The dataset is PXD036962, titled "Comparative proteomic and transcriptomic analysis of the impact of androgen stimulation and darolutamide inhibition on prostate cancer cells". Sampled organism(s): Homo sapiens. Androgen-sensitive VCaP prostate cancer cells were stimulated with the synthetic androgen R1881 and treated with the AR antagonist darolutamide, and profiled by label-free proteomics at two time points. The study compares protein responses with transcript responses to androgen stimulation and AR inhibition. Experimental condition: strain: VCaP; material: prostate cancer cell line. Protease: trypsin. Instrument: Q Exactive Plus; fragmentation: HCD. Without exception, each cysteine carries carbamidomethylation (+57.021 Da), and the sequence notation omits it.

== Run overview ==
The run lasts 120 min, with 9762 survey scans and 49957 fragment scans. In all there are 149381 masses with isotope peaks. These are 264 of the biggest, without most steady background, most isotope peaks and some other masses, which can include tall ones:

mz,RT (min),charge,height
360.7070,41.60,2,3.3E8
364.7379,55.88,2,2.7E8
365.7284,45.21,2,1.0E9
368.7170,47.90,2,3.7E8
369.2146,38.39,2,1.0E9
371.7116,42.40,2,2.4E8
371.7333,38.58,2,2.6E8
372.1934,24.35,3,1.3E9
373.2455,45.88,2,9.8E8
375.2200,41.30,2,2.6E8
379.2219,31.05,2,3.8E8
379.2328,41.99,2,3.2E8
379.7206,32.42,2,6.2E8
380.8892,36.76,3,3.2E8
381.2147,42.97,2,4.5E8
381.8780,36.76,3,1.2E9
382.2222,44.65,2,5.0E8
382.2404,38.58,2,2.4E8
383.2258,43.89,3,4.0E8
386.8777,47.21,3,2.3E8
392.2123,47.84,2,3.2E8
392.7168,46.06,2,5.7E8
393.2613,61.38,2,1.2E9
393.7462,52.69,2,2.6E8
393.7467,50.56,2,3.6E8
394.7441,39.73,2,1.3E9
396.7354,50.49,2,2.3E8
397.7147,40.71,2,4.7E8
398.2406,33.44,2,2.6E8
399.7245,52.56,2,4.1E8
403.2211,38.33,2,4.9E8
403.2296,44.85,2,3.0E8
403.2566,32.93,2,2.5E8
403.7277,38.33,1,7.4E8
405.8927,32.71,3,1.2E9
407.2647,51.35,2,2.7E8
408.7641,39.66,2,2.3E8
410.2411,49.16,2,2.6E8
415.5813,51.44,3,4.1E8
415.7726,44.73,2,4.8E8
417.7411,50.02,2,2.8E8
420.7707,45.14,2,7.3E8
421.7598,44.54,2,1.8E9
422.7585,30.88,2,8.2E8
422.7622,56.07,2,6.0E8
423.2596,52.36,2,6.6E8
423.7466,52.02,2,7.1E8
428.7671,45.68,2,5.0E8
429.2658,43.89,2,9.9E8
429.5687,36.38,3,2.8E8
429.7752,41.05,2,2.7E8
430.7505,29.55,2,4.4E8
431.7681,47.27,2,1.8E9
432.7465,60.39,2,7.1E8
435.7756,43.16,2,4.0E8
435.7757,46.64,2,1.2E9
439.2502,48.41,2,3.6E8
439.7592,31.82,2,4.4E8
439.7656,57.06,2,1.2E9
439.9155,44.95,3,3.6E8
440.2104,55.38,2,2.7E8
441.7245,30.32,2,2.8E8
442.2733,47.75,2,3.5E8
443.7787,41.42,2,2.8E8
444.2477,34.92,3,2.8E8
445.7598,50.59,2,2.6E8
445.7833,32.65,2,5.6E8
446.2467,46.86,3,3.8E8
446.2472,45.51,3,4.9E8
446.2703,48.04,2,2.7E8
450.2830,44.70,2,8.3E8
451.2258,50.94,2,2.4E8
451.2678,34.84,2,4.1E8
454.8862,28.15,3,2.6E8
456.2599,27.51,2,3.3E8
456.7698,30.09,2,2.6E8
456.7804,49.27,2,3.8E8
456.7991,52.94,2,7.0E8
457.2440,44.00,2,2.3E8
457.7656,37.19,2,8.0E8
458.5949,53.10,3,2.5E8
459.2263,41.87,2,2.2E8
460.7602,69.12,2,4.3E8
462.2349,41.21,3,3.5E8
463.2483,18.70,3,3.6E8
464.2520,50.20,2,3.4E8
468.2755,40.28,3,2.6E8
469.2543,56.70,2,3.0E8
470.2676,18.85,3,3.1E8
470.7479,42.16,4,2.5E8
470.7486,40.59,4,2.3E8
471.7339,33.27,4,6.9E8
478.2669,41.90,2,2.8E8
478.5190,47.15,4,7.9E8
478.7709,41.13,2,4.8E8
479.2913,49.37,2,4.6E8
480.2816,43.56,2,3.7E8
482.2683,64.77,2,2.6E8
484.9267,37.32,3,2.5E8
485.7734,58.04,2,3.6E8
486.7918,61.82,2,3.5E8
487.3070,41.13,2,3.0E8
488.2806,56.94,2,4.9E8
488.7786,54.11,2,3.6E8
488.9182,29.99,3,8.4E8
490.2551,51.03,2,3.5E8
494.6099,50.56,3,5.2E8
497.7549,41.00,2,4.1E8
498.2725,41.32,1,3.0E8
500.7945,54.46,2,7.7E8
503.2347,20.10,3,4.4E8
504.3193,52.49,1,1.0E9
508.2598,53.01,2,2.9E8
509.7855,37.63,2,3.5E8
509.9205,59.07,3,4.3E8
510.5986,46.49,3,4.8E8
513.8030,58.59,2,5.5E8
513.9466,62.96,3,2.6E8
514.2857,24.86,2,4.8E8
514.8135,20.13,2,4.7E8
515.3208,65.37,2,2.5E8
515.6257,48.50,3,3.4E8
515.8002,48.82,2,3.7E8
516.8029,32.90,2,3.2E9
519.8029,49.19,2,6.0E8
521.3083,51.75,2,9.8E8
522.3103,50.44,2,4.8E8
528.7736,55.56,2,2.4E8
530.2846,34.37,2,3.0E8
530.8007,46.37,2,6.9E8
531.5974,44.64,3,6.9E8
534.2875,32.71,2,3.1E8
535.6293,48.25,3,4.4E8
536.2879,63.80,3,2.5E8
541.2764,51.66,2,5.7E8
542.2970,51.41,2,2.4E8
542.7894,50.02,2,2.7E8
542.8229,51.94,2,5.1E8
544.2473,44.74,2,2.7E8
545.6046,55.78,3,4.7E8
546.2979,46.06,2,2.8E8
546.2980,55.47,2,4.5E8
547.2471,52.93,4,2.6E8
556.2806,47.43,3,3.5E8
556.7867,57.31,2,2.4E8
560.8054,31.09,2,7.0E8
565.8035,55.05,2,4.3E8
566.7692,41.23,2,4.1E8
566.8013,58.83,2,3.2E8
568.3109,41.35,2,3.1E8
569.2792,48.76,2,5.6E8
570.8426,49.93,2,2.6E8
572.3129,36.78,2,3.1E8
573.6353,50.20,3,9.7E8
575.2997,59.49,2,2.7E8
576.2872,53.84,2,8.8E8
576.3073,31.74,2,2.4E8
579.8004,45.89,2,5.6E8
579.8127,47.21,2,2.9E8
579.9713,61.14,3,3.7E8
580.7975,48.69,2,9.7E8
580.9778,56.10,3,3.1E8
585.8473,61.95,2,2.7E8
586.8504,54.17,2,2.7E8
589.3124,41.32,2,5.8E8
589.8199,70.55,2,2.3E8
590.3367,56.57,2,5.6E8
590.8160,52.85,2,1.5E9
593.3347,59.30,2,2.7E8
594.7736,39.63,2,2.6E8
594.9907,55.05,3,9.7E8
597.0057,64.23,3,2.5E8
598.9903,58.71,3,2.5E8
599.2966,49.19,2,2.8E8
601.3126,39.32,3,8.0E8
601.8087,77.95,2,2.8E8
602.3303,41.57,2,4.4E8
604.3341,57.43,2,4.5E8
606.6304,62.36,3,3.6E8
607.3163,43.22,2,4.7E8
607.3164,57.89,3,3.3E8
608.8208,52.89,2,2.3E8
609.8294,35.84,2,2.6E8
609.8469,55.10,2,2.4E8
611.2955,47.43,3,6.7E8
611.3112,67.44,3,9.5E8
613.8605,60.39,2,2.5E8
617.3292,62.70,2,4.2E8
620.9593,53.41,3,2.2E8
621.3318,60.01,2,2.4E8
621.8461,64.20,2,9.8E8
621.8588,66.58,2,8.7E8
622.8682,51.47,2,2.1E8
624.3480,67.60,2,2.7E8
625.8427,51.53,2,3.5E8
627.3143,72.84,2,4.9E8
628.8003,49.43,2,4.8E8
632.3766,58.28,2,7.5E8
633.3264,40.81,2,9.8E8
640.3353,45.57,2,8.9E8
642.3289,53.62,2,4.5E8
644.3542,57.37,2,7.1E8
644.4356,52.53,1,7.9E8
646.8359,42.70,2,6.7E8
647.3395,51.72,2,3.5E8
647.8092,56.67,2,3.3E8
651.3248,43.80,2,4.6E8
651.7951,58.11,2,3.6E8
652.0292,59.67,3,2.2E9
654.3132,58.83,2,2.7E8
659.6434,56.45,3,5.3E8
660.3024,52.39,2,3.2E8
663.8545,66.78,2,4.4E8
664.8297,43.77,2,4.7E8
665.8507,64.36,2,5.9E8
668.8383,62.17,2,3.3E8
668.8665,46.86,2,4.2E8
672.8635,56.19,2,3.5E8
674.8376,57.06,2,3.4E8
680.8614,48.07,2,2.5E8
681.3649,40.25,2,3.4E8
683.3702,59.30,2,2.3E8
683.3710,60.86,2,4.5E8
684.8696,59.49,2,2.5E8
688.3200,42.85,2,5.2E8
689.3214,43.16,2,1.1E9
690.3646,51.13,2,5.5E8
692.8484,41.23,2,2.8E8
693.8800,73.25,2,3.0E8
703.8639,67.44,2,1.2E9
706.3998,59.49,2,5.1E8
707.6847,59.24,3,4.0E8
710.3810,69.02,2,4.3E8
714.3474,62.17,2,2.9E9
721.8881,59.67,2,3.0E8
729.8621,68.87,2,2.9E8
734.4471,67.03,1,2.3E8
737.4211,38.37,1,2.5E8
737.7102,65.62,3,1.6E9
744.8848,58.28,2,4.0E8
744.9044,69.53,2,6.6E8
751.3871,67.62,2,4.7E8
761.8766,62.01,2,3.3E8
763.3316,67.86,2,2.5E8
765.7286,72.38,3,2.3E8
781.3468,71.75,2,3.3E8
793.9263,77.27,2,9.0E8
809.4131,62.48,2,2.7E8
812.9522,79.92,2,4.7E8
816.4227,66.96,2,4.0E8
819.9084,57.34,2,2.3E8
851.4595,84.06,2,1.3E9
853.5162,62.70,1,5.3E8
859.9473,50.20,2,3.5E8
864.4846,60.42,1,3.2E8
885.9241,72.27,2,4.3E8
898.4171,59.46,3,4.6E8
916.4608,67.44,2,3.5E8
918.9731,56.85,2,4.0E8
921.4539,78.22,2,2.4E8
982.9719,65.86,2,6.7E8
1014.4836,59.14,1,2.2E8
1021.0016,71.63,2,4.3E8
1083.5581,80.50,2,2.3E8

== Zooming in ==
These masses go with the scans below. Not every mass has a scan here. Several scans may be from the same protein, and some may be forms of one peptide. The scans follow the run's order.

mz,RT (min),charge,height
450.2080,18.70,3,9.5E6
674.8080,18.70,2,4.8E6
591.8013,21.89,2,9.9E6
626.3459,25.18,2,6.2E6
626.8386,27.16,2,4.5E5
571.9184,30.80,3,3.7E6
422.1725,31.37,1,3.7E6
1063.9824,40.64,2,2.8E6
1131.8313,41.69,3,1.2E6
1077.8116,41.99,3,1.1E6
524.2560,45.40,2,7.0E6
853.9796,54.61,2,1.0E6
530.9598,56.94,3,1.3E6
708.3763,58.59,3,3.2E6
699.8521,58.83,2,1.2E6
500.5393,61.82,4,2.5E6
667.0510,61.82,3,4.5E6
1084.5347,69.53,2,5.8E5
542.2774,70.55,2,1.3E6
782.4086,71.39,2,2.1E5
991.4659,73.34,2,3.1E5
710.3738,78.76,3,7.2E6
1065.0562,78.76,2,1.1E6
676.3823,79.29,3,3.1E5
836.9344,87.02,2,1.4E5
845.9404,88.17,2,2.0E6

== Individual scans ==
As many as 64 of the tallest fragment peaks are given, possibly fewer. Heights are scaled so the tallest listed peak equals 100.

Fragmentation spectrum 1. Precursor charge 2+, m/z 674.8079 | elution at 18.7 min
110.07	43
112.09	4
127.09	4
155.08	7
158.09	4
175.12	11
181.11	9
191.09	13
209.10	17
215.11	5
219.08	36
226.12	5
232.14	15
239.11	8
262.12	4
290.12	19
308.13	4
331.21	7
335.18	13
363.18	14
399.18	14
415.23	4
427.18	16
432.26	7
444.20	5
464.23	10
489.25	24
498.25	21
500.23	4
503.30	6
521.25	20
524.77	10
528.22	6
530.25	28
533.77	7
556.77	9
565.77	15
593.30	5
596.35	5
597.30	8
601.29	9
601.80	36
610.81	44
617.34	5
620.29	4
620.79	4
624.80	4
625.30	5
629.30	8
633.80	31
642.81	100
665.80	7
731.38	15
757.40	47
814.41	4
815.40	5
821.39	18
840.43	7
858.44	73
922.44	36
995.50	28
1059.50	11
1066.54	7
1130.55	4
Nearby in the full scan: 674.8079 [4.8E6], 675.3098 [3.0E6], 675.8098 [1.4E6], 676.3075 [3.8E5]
What each peak is:
y1 +R: 175.12
y2 +G: 232.14
y3 +V: 331.21
y4 +T: 432.26
y5 +A: 503.30
y6 +N: 617.34
y8 +M[Oxidation]G: 821.39
y9 +T: 922.44
y10 +H: 1059.50
y10(2+): 530.25
y11(2+) +A: 565.77
y12(2+) +A: 601.29
b2 +M[Oxidation]A: 219.08
b3 +A: 290.12
b4 +H: 427.18
b5 +T: 528.22
y1-NH3: 158.09
y2-NH3: 215.11
y4-NH3: 415.23
y8-CH4SO: 757.40
y9-CH4SO: 858.44
y10-CH4SO: 995.50
y10-CH4SO(2+): 498.25
y10-H2O(2+): 521.25
y11-CH4SO: 1066.54
y11-CH4SO(2+): 533.77
y11-H2O(2+): 556.77
b2-CH4SO: 155.08
b3-CH4SO: 226.12
b4-CH4SO: 363.18
b5-CH4SO: 464.23
a2: 191.09
a3: 262.12
a4: 399.18
a5: 500.23
prec-CH4SO(2+): 642.81
prec-H2O(2+): 665.80
immonium H: 110.07
immonium R-NH3: 112.09
Call: M[Oxidation]AAHTM[Oxidation]GNATVGR
How sure: 99%

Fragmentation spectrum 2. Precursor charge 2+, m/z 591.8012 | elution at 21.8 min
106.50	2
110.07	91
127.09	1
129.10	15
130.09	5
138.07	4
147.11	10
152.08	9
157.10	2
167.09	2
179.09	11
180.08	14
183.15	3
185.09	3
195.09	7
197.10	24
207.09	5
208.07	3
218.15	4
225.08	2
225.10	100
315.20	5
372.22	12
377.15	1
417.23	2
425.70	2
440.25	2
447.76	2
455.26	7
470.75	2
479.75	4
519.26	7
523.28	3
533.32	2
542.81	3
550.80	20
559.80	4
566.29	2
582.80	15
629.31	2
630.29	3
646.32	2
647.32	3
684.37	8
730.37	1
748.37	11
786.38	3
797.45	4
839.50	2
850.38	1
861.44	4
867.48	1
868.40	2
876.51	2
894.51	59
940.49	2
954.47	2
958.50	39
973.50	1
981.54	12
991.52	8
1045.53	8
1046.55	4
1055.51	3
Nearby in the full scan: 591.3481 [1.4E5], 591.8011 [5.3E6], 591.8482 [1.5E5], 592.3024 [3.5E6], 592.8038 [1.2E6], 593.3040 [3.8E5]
What each peak is:
y1 +K: 147.11
y2 +A: 218.15
y3 +P: 315.20
y4 +G: 372.22
y5 +M[Oxidation]: 519.26
y6 +Q: 647.32
y7 +T: 748.37
y8 +L: 861.44
y9 +P: 958.50
y9(2+): 479.75
y10 +S: 1045.53
b2 +HS: 225.10
b8: 868.40
y1-H2O: 129.10
y1-NH3: 130.09
y5-CH4SO: 455.26
y6-NH3: 630.29
y7-CH4SO: 684.37
y9-CH4SO: 894.51
y9-H2O: 940.49
y9-CH4SO(2+): 447.76
y9-H2O(2+): 470.75
y10-CH4SO: 981.54
b2-H2O: 207.09
b4-H2O: 417.23
b6-H2O: 646.32
b8-H2O: 850.38
b8-H2O(2+): 425.70
a2: 197.10
prec-CH4SO(2+): 559.80
prec-H2O(2+): 582.80
SP-CO internal: 157.10
SP internal: 185.09
TQM[Oxidation] internal: 377.15
PLTQ internal: 440.25
immonium H: 110.07
Call: HSPLTQM[Oxidation]GPAK
How sure: 99%

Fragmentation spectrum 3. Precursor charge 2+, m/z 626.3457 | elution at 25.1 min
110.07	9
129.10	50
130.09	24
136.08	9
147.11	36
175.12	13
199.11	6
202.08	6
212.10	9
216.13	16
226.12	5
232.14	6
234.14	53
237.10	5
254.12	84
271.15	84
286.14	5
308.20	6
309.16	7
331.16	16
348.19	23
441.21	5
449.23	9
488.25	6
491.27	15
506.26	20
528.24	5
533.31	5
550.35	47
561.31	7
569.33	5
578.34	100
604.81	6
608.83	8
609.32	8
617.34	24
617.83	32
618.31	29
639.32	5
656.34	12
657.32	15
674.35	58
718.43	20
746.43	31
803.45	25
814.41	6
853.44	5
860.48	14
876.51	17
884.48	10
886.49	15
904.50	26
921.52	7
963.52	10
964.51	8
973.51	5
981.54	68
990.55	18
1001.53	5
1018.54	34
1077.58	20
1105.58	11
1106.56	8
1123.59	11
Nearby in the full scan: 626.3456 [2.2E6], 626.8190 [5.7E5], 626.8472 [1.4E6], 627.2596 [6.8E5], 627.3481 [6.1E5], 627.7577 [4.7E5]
What each peak is:
y1 +K: 147.11
y2 +S: 234.14
y3 +N: 348.19
y4 +T: 449.23
y5 +G: 506.26
y7 +PA: 674.35
y9 +PL: 884.48
y10 +P: 981.54
y10(2+): 491.27
y11(2+) +R: 569.33
b2 +NR: 271.15
b5 +PPL: 578.34
b7 +PA: 746.43
b8 +G: 803.45
b9 +T: 904.50
b10 +N: 1018.54
b11 +S: 1105.58
y1-H2O: 129.10
y1-NH3: 130.09
y2-H2O: 216.13
y3-NH3: 331.16
y5-H2O: 488.25
y7-H2O: 656.34
y7-NH3: 657.32
y10-H2O: 963.52
y10-NH3: 964.51
b2-NH3: 254.12
b5-NH3: 561.31
b9-H2O: 886.49
b10-NH3: 1001.53
a5: 550.35
a7: 718.43
a9: 876.51
a10: 990.55
a11: 1077.58
prec-H2O(2+): 617.34
prec-NH3(2+): 617.83
NS internal: 202.08
PAG internal: 226.12
PPL internal: 308.20
PAGTN internal: 441.21
PAGTNS internal: 528.24
Call: NRPPLPAGTNSK
How sure: 99%

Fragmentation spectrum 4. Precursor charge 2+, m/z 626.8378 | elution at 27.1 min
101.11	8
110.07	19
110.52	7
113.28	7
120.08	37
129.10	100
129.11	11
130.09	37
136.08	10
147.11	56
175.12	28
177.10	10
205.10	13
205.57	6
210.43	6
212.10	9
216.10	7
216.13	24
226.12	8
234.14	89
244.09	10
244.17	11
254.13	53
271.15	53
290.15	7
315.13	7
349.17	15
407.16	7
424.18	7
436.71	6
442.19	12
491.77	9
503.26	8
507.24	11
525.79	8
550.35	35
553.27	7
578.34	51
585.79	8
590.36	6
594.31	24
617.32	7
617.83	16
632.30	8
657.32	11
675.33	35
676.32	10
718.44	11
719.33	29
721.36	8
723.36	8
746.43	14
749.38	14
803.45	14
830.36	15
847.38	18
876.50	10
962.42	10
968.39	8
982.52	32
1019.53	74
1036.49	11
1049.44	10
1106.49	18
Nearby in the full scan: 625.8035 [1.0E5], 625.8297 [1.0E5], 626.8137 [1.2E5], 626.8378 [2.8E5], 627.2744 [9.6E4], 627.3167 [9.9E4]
Compared with scan 3, this peptide measures about 0.98 Da heavier. The peaks in common include that scan's b2, b5, b7, b8, y1 and y2. Shifted by that mass: that scan's b10 to 1019.53, y3 to 349.17, y5 to 507.24, y7 to 675.33, y10 to 982.52.
What each peak is:
y1 +K: 147.11
y2 +S: 234.14
y3 +N[Deamidated]: 349.17
y5 +GT: 507.24
y7 +PA: 675.33
y10 +PPL: 982.52
y10(2+): 491.77
b2 +NR: 271.15
b5 +PPL: 578.34
b7 +PA: 746.43
b8 +G: 803.45
b10 +TN[Deamidated]: 1019.53
y1-H2O: 129.10
y1-NH3: 130.09
y2-H2O: 216.13
y7-H2O: 657.32
b2-NH3: 254.13
a5: 550.35
a7: 718.44
prec-H2O(2+): 617.83
PAG internal: 226.12
PAGTN[Deamidated] internal: 442.19
immonium K: 101.11
Call: NRPPLPAGTN[Deamidated]SK
How sure: 99%

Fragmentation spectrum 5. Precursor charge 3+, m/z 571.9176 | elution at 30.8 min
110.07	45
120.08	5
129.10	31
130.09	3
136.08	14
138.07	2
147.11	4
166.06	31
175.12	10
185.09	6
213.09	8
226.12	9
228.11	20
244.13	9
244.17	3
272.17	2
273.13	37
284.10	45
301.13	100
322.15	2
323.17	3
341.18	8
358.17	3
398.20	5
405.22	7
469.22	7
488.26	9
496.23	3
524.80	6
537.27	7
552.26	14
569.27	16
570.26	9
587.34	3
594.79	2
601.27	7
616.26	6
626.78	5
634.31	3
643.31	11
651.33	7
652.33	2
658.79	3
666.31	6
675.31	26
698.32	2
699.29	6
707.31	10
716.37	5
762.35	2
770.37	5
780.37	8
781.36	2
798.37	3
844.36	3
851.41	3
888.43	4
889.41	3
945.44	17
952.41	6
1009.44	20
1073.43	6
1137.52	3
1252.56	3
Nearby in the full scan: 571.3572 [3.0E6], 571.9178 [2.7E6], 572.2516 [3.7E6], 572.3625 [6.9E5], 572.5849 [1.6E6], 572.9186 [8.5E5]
What each peak is:
y1 +R: 175.12
y2 +M[Oxidation]: 322.15
y3 +F: 469.22
y4 +M[Oxidation]: 616.26
y5(2+) +V: 358.17
y6 +E: 844.36
y9 +GGD: 1073.43
y10(2+) +K: 601.27
y11(2+) +D: 658.79
y12(2+) +P: 707.31
b2 +YH: 301.13
b6: 698.32
y3-CH4SO: 405.22
y4-CH4SO: 552.26
y5-CH4SO: 651.33
y6-CH4SO: 780.37
y8-CH4SO: 952.41
y9-CH4SO: 1009.44
y10-CH4SO(2+): 569.27
y11-CH4SO: 1252.56
y11-CH4SO(2+): 626.78
y12-CH4SO(2+): 675.31
a2: 273.13
PDK internal: 341.18
PDKG internal: 398.20
immonium H: 110.07
immonium F: 120.08
immonium Y: 136.08
Call: YHPDKGGDEVM[Oxidation]FM[Oxidation]R
How sure: 99%

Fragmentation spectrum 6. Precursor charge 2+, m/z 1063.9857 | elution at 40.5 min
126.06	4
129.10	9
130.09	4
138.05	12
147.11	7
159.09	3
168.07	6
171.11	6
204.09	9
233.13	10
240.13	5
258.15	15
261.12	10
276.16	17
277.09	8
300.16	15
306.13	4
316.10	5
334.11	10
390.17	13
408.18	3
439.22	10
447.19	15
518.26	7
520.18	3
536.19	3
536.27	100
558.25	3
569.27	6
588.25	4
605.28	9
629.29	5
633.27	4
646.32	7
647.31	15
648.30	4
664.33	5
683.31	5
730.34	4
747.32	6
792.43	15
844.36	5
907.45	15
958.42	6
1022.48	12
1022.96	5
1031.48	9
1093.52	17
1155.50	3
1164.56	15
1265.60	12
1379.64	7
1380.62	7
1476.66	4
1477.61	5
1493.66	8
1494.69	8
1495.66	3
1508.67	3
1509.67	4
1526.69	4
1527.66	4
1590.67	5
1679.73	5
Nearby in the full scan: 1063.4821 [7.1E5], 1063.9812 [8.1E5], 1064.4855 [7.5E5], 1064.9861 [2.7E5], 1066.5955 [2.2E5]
What each peak is: none made
Call: no peptide assigned

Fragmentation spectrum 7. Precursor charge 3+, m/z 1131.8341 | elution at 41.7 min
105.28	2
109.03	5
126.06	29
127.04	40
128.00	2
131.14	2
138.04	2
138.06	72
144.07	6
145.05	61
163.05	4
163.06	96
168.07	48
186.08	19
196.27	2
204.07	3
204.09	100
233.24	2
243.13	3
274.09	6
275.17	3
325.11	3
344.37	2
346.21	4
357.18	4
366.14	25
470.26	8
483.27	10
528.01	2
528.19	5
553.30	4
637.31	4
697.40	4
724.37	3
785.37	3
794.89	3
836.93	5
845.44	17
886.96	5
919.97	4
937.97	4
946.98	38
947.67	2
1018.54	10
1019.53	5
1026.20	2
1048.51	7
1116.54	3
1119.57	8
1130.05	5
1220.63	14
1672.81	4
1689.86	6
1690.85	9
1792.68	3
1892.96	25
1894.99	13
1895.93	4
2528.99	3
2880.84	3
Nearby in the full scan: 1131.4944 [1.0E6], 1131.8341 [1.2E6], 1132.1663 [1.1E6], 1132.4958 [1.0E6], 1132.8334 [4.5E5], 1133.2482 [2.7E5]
What each peak is:
y2 +QK: 275.17
y3 +A: 346.21
y4 +H: 483.27
y6 +TI: 697.40
y9 +GTY: 1018.54
y10 +T: 1119.57
y11 +T: 1220.63
y13(2+) +NI: 724.37
b2 +LE: 243.13
b3 +N: 357.18
b4 +I: 470.26
b5-H2O: 553.30
ox HexNAc fragment: 138.06
ox HexNAc fragment: 144.07
ox HexNAc-2H2O: 168.07
ox HexNAc-H2O: 186.08
ox HexNAc: 204.09
ox HexHexNAc: 366.14
ox Hex2HexNAc: 528.19
Y0(2+): 845.44
Y1(2+): 946.98
Y2(2+): 1048.51
Y0: 1689.86
Y1: 1892.96
Y0 M+1: 1690.85
Call: LEN[Glycan:HexNAc2Hex8]ITTGTYTIHAQK via the M+1 peak
How sure: 90%

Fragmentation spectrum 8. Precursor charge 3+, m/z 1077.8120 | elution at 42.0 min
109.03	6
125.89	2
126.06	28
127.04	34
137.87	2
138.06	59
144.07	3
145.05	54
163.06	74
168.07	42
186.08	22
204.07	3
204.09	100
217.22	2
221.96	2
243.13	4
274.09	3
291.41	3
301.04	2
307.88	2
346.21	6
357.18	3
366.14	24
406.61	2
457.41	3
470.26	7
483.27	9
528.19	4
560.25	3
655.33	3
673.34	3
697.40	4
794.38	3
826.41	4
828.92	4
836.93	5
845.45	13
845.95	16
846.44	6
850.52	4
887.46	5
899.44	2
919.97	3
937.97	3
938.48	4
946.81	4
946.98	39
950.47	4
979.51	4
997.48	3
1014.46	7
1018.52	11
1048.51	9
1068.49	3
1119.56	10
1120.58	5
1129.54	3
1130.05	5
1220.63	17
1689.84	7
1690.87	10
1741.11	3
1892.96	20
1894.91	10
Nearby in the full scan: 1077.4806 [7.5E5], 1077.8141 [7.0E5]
What each peak is:
y3 +AQK: 346.21
y4 +H: 483.27
y6 +TI: 697.40
y9 +GTY: 1018.52
y10 +T: 1119.56
y11 +T: 1220.63
b2 +LE: 243.13
b3 +N: 357.18
b4 +I: 470.26
b6-NH3: 655.33
ox HexNAc fragment: 138.06
ox HexNAc fragment: 144.07
ox HexNAc-2H2O: 168.07
ox HexNAc-H2O: 186.08
ox HexNAc: 204.09
ox HexHexNAc: 366.14
ox Hex2HexNAc: 528.19
Y0(2+): 845.45
Y1(2+): 946.98
Y2(2+): 1048.51
Y3(2+): 1129.54
Y1: 1892.96
Y0(2+) M+1: 845.95
Call: LEN[Glycan:HexNAc2Hex7]ITTGTYTIHAQK via the M+1 peak
How sure: 90%

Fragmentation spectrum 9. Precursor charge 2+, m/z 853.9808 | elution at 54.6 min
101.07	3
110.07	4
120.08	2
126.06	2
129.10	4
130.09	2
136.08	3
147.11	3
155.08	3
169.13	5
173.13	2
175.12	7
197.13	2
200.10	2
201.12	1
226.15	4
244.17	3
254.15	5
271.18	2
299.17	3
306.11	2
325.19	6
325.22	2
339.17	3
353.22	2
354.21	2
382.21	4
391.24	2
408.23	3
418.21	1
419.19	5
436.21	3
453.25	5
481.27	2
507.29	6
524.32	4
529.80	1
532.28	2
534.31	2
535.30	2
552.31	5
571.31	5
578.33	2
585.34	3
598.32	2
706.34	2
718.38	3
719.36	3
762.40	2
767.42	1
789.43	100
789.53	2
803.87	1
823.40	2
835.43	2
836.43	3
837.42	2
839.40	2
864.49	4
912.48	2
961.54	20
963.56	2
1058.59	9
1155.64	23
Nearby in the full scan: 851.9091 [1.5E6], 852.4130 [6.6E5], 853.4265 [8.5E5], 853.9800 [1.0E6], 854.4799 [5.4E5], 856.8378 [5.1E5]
What each peak is:
y1 +K: 147.11
y2 +P: 244.17
y5 +PTE: 571.31
y7 +PV: 767.42
y8 +P: 864.49
y9 +P: 961.54
y9(2+): 481.27
y10 +P: 1058.59
y10(2+): 529.80
y11 +P: 1155.64
y11(2+): 578.33
b2 +GP: 155.08
b3 +V: 254.15
b4 +Q: 382.21
b5 +A: 453.25
b6 +V: 552.31
y1-H2O: 129.10
y1-NH3: 130.09
b6-H2O: 534.31
b6-NH3: 535.30
a3: 226.15
a4: 354.21
a6: 524.32
VQA internal: 299.17
PVQ internal: 325.19
PPPPPV internal: 585.34
immonium Q: 101.07
Call: GPVQAVPPPPPVPTEPK
How sure: 99%

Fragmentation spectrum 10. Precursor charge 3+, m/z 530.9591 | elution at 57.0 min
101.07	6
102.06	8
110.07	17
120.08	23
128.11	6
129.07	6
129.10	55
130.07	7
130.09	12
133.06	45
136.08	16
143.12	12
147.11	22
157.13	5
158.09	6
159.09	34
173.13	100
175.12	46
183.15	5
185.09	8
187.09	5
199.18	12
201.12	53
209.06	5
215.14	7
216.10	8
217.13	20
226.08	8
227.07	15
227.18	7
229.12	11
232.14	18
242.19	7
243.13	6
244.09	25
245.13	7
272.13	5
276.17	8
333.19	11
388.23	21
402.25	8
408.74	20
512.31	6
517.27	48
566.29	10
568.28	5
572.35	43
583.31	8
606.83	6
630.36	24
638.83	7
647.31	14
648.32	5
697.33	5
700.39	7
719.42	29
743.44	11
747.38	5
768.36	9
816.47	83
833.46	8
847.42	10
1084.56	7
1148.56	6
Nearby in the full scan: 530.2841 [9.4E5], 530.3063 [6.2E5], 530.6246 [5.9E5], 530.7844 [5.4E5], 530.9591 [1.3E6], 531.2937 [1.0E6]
What each peak is:
y1 +R: 175.12
y3 +VN: 388.23
y4 +E: 517.27
y5 +L: 630.36
y6 +L: 743.44
y9 +EEM[Oxidation]: 1148.56
y10(2+) +K: 638.83
b2 +SI: 201.12
b6: 700.39
b7 +M[Oxidation]: 847.42
y1-NH3: 158.09
y2-NH3: 272.13
y9-CH4SO: 1084.56
y10-CH4SO(2+): 606.83
a2: 173.13
immonium E: 102.06
Call: SIIKEEM[Oxidation]LLEVNR via the M+1 peak
How sure: 99%

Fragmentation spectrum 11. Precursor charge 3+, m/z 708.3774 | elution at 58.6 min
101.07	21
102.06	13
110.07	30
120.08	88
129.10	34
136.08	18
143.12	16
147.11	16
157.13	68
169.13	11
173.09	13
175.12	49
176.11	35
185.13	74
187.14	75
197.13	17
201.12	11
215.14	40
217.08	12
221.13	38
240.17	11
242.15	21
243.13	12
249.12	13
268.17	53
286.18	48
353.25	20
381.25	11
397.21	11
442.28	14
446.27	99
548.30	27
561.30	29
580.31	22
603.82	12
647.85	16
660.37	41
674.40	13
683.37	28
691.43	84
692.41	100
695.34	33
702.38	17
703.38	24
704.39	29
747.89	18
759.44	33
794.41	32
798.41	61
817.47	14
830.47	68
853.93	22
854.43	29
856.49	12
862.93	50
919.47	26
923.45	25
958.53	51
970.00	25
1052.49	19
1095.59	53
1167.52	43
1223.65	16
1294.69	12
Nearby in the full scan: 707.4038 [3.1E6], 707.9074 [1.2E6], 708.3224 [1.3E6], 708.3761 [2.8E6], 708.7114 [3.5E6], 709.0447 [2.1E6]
What each peak is:
y1 +R: 175.12
y4 +GLT: 446.27
y5 +D: 561.30
y6 +V: 660.37
y7 +V: 759.44
y8 +A: 830.47
y9 +Q: 958.53
y10 +H: 1095.59
y10(2+): 548.30
y11 +Q: 1223.65
y12 +A: 1294.69
y12(2+): 647.85
y13(2+) +A: 683.37
y14(2+) +E: 747.89
y15(2+) +T: 798.41
y16(2+) +E: 862.93
y17(2+) +L: 919.47
y18(2+) +T: 970.00
b2 +LA: 185.13
b3 +T: 286.18
y11-NH3(2+): 603.82
y16-H2O(2+): 853.93
b3-H2O: 268.17
b4-H2O: 381.25
a2: 157.13
prec-H2O(3+): 702.38
AT internal: 173.09
TL-CO internal: 187.14
TL-H2O internal: 197.13
TL internal: 215.14
LE internal: 243.13
immonium Q: 101.07
immonium E: 102.06
immonium H: 110.07
y16-H2O(2+) M+1: 854.43
Call: LATLETEAAQHQAVVDGLTR
How sure: 99%

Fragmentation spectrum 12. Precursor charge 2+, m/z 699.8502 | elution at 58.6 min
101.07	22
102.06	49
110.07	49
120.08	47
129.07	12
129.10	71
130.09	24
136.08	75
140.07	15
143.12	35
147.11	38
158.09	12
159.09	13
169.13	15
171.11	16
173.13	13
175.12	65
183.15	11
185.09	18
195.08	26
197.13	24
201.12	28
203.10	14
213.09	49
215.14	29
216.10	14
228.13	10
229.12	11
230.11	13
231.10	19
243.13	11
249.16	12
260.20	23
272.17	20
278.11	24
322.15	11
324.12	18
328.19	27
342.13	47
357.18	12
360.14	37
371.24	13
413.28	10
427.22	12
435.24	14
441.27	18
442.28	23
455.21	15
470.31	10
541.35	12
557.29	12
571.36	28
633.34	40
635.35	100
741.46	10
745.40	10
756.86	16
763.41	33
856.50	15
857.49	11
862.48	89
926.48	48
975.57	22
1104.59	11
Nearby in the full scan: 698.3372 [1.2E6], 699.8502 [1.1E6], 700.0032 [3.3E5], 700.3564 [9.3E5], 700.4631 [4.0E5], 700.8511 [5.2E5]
What each peak is:
y1 +R: 175.12
y2 +M[Oxidation]: 322.15
y3 +L: 435.24
y6 +QTV: 763.41
y7 +Y: 926.48
b2 +ET: 231.10
b3 +E: 360.14
y1-NH3: 158.09
y3-CH4SO: 371.24
y4-CH4SO: 470.31
y5-CH4SO: 571.36
y6-H2O: 745.40
y7-CH4SO: 862.48
b2-H2O: 213.09
b3-H2O: 342.13
b4-H2O: 455.21
a1: 102.06
a2: 203.10
immonium Q: 101.07
immonium Y: 136.08
Call: ETEIYQTVLM[Oxidation]R
How sure: 99%

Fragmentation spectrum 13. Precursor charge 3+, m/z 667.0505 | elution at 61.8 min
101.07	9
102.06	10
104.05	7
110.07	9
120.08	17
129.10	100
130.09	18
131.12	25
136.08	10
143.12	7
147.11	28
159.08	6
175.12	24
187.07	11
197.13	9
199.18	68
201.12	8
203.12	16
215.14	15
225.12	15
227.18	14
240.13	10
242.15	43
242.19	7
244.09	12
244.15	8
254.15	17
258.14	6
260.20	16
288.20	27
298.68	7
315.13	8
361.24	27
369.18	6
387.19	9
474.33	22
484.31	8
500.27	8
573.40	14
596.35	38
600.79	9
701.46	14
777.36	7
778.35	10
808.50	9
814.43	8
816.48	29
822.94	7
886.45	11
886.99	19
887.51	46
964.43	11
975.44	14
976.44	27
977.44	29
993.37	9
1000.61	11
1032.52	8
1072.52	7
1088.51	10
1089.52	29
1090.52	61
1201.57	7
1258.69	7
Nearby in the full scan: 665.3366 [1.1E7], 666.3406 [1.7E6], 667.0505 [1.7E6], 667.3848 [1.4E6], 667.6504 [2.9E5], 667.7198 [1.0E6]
What each peak is:
y1 +K: 147.11
y2 +L: 260.20
y3 +T: 361.24
y4 +L: 474.33
y5 +V: 573.40
y6 +Q: 701.46
y7 +D: 816.48
y9 +LA: 1000.61
y11 +EE: 1258.69
y14(2+) +EEK: 822.94
y15(2+) +K: 886.99
b2 +LL: 227.18
b4 +KE: 484.31
b8(2+): 500.27
y1-H2O: 129.10
y1-NH3: 130.09
y2-H2O: 242.19
y14-NH3(2+): 814.43
a2: 199.18
ADQ internal: 315.13
KEE-H2O internal: 369.18
KEE internal: 387.19
immonium Q: 101.07
immonium E: 102.06
Call: LLKEEKEELADQVLTLK
How sure: 99%

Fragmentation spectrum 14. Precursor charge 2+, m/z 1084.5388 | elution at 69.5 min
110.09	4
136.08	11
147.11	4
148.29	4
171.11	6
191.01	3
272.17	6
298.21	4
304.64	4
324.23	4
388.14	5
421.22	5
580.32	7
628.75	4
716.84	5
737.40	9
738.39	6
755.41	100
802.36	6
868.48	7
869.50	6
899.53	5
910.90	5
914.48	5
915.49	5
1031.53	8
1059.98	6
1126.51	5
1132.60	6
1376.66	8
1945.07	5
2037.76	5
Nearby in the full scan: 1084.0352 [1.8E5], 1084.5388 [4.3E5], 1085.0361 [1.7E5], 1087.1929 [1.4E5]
What each peak is:
y7: 755.41
y8 +I: 868.48
y9 +Y: 1031.53
y10 +T: 1132.60
y12 +DE: 1376.66
b4: 421.22
y7-H2O: 737.40
y7-NH3: 738.39
IG internal: 171.11
immonium Y: 136.08
Call: YSIGLEQDETYIPPGESLR via the M+1 peak
How sure: 90%

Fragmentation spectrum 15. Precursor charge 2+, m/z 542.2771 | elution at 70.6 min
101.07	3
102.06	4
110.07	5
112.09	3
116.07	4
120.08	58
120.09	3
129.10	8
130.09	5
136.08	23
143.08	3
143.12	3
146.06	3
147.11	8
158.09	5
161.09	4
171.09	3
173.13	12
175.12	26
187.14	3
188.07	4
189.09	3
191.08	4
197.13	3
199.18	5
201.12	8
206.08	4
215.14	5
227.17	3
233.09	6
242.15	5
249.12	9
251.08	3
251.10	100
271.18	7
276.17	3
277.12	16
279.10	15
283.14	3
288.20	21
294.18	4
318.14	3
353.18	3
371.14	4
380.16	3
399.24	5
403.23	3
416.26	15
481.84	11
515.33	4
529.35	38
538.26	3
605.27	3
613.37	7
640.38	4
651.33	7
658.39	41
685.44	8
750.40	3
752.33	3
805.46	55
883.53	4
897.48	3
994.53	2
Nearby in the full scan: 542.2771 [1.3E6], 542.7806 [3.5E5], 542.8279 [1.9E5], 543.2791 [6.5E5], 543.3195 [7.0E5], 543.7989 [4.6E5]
What each peak is:
y1 +R: 175.12
y2 +I: 288.20
y3 +Q: 416.26
y4 +I: 529.35
y5 +E: 658.39
y6 +F: 805.46
y6(2+): 403.23
b2 +DY: 279.10
y1-NH3: 158.09
y2-NH3: 271.18
y3-NH3: 399.24
y5-H2O: 640.38
a2: 251.10
IQ internal: 242.15
FE-CO internal: 249.12
FE internal: 277.12
immonium Q: 101.07
immonium E: 102.06
immonium R-NH3: 112.09
immonium F: 120.08
immonium Y: 136.08
Call: DYFEIQIR
How sure: 99%

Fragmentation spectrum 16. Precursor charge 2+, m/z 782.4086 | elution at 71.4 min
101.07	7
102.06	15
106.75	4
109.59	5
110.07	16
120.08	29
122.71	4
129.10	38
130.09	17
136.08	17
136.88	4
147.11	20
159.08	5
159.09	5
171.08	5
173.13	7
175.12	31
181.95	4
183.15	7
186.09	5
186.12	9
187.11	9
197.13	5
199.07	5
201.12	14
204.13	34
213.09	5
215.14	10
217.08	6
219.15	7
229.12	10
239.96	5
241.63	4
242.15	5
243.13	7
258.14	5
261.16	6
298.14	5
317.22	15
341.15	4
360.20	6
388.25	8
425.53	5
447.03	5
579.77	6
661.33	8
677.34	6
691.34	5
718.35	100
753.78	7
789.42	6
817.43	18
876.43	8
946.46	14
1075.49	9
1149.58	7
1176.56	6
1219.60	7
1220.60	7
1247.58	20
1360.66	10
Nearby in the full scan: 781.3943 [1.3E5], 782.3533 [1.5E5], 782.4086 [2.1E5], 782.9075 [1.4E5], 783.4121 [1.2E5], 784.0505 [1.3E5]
What each peak is:
y1 +K: 147.11
y2 +G: 204.13
y3 +I: 317.22
y4 +A: 388.25
b5: 661.33
b6 +G: 718.35
b7 +V: 817.43
b8 +E: 946.46
b9 +E: 1075.49
b10 +T: 1176.56
b11 +A: 1247.58
b12 +I: 1360.66
y1-H2O: 129.10
y1-NH3: 130.09
y2-H2O: 186.12
y2-NH3: 187.11
b10-H2O(2+): 579.77
a7: 789.42
a11: 1219.60
TD-H2O internal: 199.07
DI-CO internal: 201.12
TD internal: 217.08
DI internal: 229.12
AIG internal: 242.15
IF internal: 261.16
immonium E: 102.06
immonium F: 120.08
a11 M+1: 1220.60
Call: [Formyl]-RTDIFGVEETAIGK
How sure: 50%
Lower-ranked matches: RT[Formyl]DIFGVEETAIGK, 15%
Same sequence; the site is what is uncertain.

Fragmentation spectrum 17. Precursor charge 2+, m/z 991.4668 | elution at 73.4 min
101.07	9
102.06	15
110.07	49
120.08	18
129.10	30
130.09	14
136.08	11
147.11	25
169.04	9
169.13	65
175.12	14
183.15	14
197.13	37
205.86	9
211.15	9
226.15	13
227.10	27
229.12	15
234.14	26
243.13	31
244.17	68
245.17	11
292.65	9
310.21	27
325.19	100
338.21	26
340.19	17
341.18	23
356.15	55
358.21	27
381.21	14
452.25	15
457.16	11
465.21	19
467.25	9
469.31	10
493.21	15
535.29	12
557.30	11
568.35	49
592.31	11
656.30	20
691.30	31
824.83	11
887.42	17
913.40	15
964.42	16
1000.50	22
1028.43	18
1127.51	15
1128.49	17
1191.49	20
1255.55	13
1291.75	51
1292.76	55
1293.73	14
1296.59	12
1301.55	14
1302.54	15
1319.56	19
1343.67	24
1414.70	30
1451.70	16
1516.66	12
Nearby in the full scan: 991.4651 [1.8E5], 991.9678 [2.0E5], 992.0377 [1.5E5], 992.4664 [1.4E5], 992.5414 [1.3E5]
What each peak is:
y1 +K: 147.11
y2 +S: 234.14
y3 +F: 381.21
y4 +A: 452.25
y6 +GM[Oxidation]: 656.30
y8 +EQ: 913.40
y9 +D: 1028.43
y10 +Y: 1191.49
y11 +Q: 1319.56
b3 +[Gln->pyro-Glu]-QLI: 338.21
b4 +E: 467.25
y1-H2O: 129.10
y1-NH3: 130.09
y5-CH4SO: 535.29
y6-CH4SO: 592.31
y10-CH4SO: 1127.51
y11-CH4SO: 1255.55
y11-H2O: 1301.55
y11-NH3: 1302.54
a2: 197.13
a3: 310.21
PVQ internal: 325.19
IEP internal: 340.19
immonium Q: 101.07
immonium E: 102.06
immonium F: 120.08
immonium Y: 136.08
Call: [Gln->pyro-Glu]-QLIEPVQYDEQGM[Oxidation]AFSK
How sure: 99%

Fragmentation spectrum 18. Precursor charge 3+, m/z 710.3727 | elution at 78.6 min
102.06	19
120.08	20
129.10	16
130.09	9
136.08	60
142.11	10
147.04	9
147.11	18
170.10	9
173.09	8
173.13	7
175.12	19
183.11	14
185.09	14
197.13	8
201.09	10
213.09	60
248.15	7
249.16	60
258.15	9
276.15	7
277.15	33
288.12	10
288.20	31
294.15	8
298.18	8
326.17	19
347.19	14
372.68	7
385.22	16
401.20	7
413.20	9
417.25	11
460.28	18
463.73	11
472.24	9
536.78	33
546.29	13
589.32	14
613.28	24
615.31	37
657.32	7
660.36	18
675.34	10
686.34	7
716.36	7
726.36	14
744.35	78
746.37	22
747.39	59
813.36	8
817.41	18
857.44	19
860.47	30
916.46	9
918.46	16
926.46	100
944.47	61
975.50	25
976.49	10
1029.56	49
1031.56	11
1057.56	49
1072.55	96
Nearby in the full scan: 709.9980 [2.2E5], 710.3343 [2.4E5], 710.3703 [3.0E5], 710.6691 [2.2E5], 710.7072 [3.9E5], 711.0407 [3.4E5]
What each peak is:
y1 +K: 147.11
y2 +E: 276.15
y3 +A: 347.19
y4 +I: 460.28
y5 +E: 589.32
y6 +A: 660.36
y7 +S: 747.39
y8 +I: 860.47
y9 +D: 975.50
y10 +P: 1072.55
y10(2+): 536.78
b3 +RLD: 385.22
b5 +TE: 615.31
b6 +E: 744.35
b6(2+): 372.68
b7 +L: 857.44
b8 +S: 944.47
b9 +L: 1057.56
y1-H2O: 129.10
y1-NH3: 130.09
y2-H2O: 258.15
b8-H2O: 926.46
b8-H2O(2+): 463.73
a6: 716.36
a9: 1029.56
AE-CO internal: 173.09
PD-CO internal: 185.09
AE internal: 201.09
PD internal: 213.09
SAE internal: 288.12
SLP internal: 298.18
LPD internal: 326.17
ISAE internal: 401.20
SLPD internal: 413.20
PDISAE internal: 613.28
immonium E: 102.06
Call: RLDTEELSLPDISAEIAEK
How sure: 99%

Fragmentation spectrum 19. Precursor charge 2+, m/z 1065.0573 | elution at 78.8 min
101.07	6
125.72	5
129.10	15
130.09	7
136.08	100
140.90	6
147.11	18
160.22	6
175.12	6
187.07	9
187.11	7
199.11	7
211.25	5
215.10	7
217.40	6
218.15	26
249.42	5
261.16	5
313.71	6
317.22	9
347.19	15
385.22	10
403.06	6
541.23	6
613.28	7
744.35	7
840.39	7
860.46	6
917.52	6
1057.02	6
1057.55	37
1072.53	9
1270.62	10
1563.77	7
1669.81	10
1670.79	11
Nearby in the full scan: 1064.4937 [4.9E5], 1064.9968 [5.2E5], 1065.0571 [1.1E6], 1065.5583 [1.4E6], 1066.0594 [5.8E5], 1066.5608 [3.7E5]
The same neutral mass as scan 18, in a different charge state and at about the same time. The peaks in common include scan 18's b3, b6, b9, y1, y3, y8 and y10.
What each peak is:
y1 +K: 147.11
y3 +AE: 347.19
y8: 860.46
y10 +PD: 1072.53
b3 +RLD: 385.22
b6 +TEE: 744.35
b9 +LSL: 1057.55
b15: 1669.81
y1-H2O: 129.10
y1-NH3: 130.09
b7-NH3: 840.39
PDISAE internal: 613.28
Call: RLDTEELSLPDISAEIAEK
How sure: 90%

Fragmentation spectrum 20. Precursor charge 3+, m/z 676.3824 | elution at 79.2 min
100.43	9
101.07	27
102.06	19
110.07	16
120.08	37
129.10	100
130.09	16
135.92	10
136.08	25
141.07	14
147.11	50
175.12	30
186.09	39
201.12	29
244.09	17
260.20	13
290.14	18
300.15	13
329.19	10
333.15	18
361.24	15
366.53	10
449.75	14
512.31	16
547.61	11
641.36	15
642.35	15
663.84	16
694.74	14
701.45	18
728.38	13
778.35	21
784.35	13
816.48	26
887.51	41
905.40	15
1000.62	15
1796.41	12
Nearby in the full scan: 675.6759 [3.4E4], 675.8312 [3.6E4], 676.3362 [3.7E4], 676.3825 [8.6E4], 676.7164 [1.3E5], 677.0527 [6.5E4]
Relative to scan 13, the neutral mass is about 28.00 Da heavier. The peaks in common include scan 13's y1, y2, y3, y6 and y7. Shifted by that mass: that scan's b4 to 512.31.
What each peak is:
y1 +K: 147.11
y2 +L: 260.20
y3 +T: 361.24
y6 +QVL: 701.45
y7 +D: 816.48
y8 +A: 887.51
b4: 512.31
b5 +E: 641.36
b7(2+) +KE: 449.75
b11(2+): 663.84
y1-H2O: 129.10
y1-NH3: 130.09
LAD internal: 300.15
immonium Q: 101.07
immonium E: 102.06
Call: [Formyl]-LLKEEKEELADQVLTLK
How sure: 90%

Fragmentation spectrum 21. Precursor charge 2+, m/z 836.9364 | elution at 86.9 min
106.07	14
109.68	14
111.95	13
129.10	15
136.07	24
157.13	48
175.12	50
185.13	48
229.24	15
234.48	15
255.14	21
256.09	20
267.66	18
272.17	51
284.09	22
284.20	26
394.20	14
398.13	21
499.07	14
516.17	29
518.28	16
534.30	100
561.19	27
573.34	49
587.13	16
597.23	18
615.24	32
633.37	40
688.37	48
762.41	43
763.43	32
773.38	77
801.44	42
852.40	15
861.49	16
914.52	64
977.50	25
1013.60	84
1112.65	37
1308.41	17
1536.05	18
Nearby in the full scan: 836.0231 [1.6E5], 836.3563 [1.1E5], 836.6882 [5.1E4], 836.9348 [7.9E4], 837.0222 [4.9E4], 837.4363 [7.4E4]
What each peak is:
y1 +R: 175.12
y2 +P: 272.17
y5 +STL: 573.34
y6 +D: 688.37
y7 +L: 801.44
y8 +L: 914.52
y9 +V: 1013.60
y10 +V: 1112.65
b3 +D[Dehydrated]GE: 284.09
b4 +N: 398.13
b5 +Y: 561.19
y2-NH3: 255.14
a3: 256.09
immonium Y: 136.07
Call: D[Dehydrated]GENYVVLLDSTLPR
How sure: 75%
Lower-ranked matches: DGE[Dehydrated]NYVVLLDSTLPR, 15%
Same sequence; the site is what is uncertain.

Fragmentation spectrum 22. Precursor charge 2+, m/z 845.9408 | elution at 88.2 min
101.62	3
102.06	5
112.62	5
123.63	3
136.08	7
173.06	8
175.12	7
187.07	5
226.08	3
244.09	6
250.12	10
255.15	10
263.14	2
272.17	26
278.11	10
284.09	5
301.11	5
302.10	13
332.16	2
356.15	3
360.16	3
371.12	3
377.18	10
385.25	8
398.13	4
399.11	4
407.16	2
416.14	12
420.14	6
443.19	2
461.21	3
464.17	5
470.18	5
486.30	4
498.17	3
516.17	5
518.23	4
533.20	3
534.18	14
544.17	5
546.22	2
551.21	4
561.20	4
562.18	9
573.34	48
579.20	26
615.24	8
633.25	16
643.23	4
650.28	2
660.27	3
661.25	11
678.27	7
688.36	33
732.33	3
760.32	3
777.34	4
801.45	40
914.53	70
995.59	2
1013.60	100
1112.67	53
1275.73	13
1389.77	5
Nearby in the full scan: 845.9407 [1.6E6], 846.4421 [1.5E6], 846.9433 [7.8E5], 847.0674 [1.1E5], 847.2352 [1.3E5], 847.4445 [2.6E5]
What each peak is:
y1 +R: 175.12
y2 +P: 272.17
y3 +L: 385.25
y4 +T: 486.30
y5 +S: 573.34
y6 +D: 688.36
y7 +L: 801.45
y8 +L: 914.53
y9 +V: 1013.60
y10 +V: 1112.67
y11 +Y: 1275.73
y12 +N: 1389.77
b2 +DG: 173.06
b3 +E: 302.10
b4 +N: 416.14
b5 +Y: 579.20
b6 +V: 678.27
b7 +V: 777.34
y2-NH3: 255.15
y9-H2O: 995.59
b3-H2O: 284.09
b4-H2O: 398.13
b4-NH3: 399.11
b5-NH3: 562.18
b6-H2O: 660.27
b6-NH3: 661.25
b7-NH3: 760.32
a5: 551.21
a6: 650.28
GE internal: 187.07
EN-H2O internal: 226.08
EN internal: 244.09
NY-CO internal: 250.12
YV internal: 263.14
NY internal: 278.11
GEN internal: 301.11
NYV internal: 377.18
ENY internal: 407.16
GENY internal: 464.17
immonium E: 102.06
immonium Y: 136.08
Call: DGENYVVLLDSTLPR
How sure: 99%

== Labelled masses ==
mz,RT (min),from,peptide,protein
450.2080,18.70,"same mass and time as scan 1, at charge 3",M[Oxidation]AAHTM[Oxidation]GNATVGR,TMPO
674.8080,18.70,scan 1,M[Oxidation]AAHTM[Oxidation]GNATVGR,TMPO
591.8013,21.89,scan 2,HSPLTQM[Oxidation]GPAK,MRPS28
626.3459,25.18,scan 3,NRPPLPAGTNSK,TMPO
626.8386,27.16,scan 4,NRPPLPAGTN[Deamidated]SK,TMPO
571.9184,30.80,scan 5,YHPDKGGDEVM[Oxidation]FM[Oxidation]R,SEC63
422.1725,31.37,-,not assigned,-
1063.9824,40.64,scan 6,not assigned,-
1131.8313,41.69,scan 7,LEN[Glycan:HexNAc2Hex8]ITTGTYTIHAQK via the M+1 peak,NOMO1 (or a close relative)
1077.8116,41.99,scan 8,LEN[Glycan:HexNAc2Hex7]ITTGTYTIHAQK via the M+1 peak,NOMO1 (or a close relative)
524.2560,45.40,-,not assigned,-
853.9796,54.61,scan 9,GPVQAVPPPPPVPTEPK,SF3A1
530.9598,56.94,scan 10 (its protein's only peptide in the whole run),SIIKEEM[Oxidation]LLEVNR via the M+1 peak,CHKA (rests on one peptide)
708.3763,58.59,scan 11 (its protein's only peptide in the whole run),LATLETEAAQHQAVVDGLTR,PPP1R21 (rests on one peptide)
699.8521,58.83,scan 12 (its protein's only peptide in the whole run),ETEIYQTVLM[Oxidation]R,BMPR1B (or a close relative) (rests on one peptide)
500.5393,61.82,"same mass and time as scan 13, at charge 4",LLKEEKEELADQVLTLK,RNF20
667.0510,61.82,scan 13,LLKEEKEELADQVLTLK,RNF20
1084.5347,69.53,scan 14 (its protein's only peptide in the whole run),YSIGLEQDETYIPPGESLR via the M+1 peak,BMPR1B (rests on one peptide)
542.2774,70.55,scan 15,DYFEIQIR,RNF14
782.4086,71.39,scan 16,[Formyl]-RTDIFGVEETAIGK (only a guess),"SF3A1, if the peptide is right"
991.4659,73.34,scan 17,[Gln->pyro-Glu]-QLIEPVQYDEQGM[Oxidation]AFSK,MRPS9
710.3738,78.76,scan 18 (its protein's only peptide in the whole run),RLDTEELSLPDISAEIAEK,CHKA (rests on one peptide)
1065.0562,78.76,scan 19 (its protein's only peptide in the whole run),RLDTEELSLPDISAEIAEK,CHKA (rests on one peptide)
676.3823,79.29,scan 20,[Formyl]-LLKEEKEELADQVLTLK,RNF20
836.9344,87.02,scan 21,D[Dehydrated]GENYVVLLDSTLPR (site uncertain),NOMO1 (or a close relative)
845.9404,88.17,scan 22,DGENYVVLLDSTLPR,NOMO1 (or a close relative)

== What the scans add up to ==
- Scans 1, 3 and 4: 2 peptides of Lamina-associated polypeptide 2, isoform alpha (TMPO, P42166). These scans cover residues 49-60 and 638-650 of its 694 residues.
- Scans 7, 8, 21 and 22: 2 peptides of BOS complex subunit NOMO1 (NOMO1, Q15155). These scans cover residues 367-381 and 1106-1120 of its 1222 residues. Each could also come from a close relative.
- Scans 10, 18 and 19: 2 peptides of Choline kinase alpha (CHKA, P35790). These scans cover residues 213-231 and 399-411 of its 457 residues.
- Scans 12 and 14: 2 peptides of Bone morphogenetic protein receptor type-1B (BMPR1B, O00238). These scans cover residues 159-177 and 244-254 of its 502 residues. 1 of the peptides could also come from a close relative.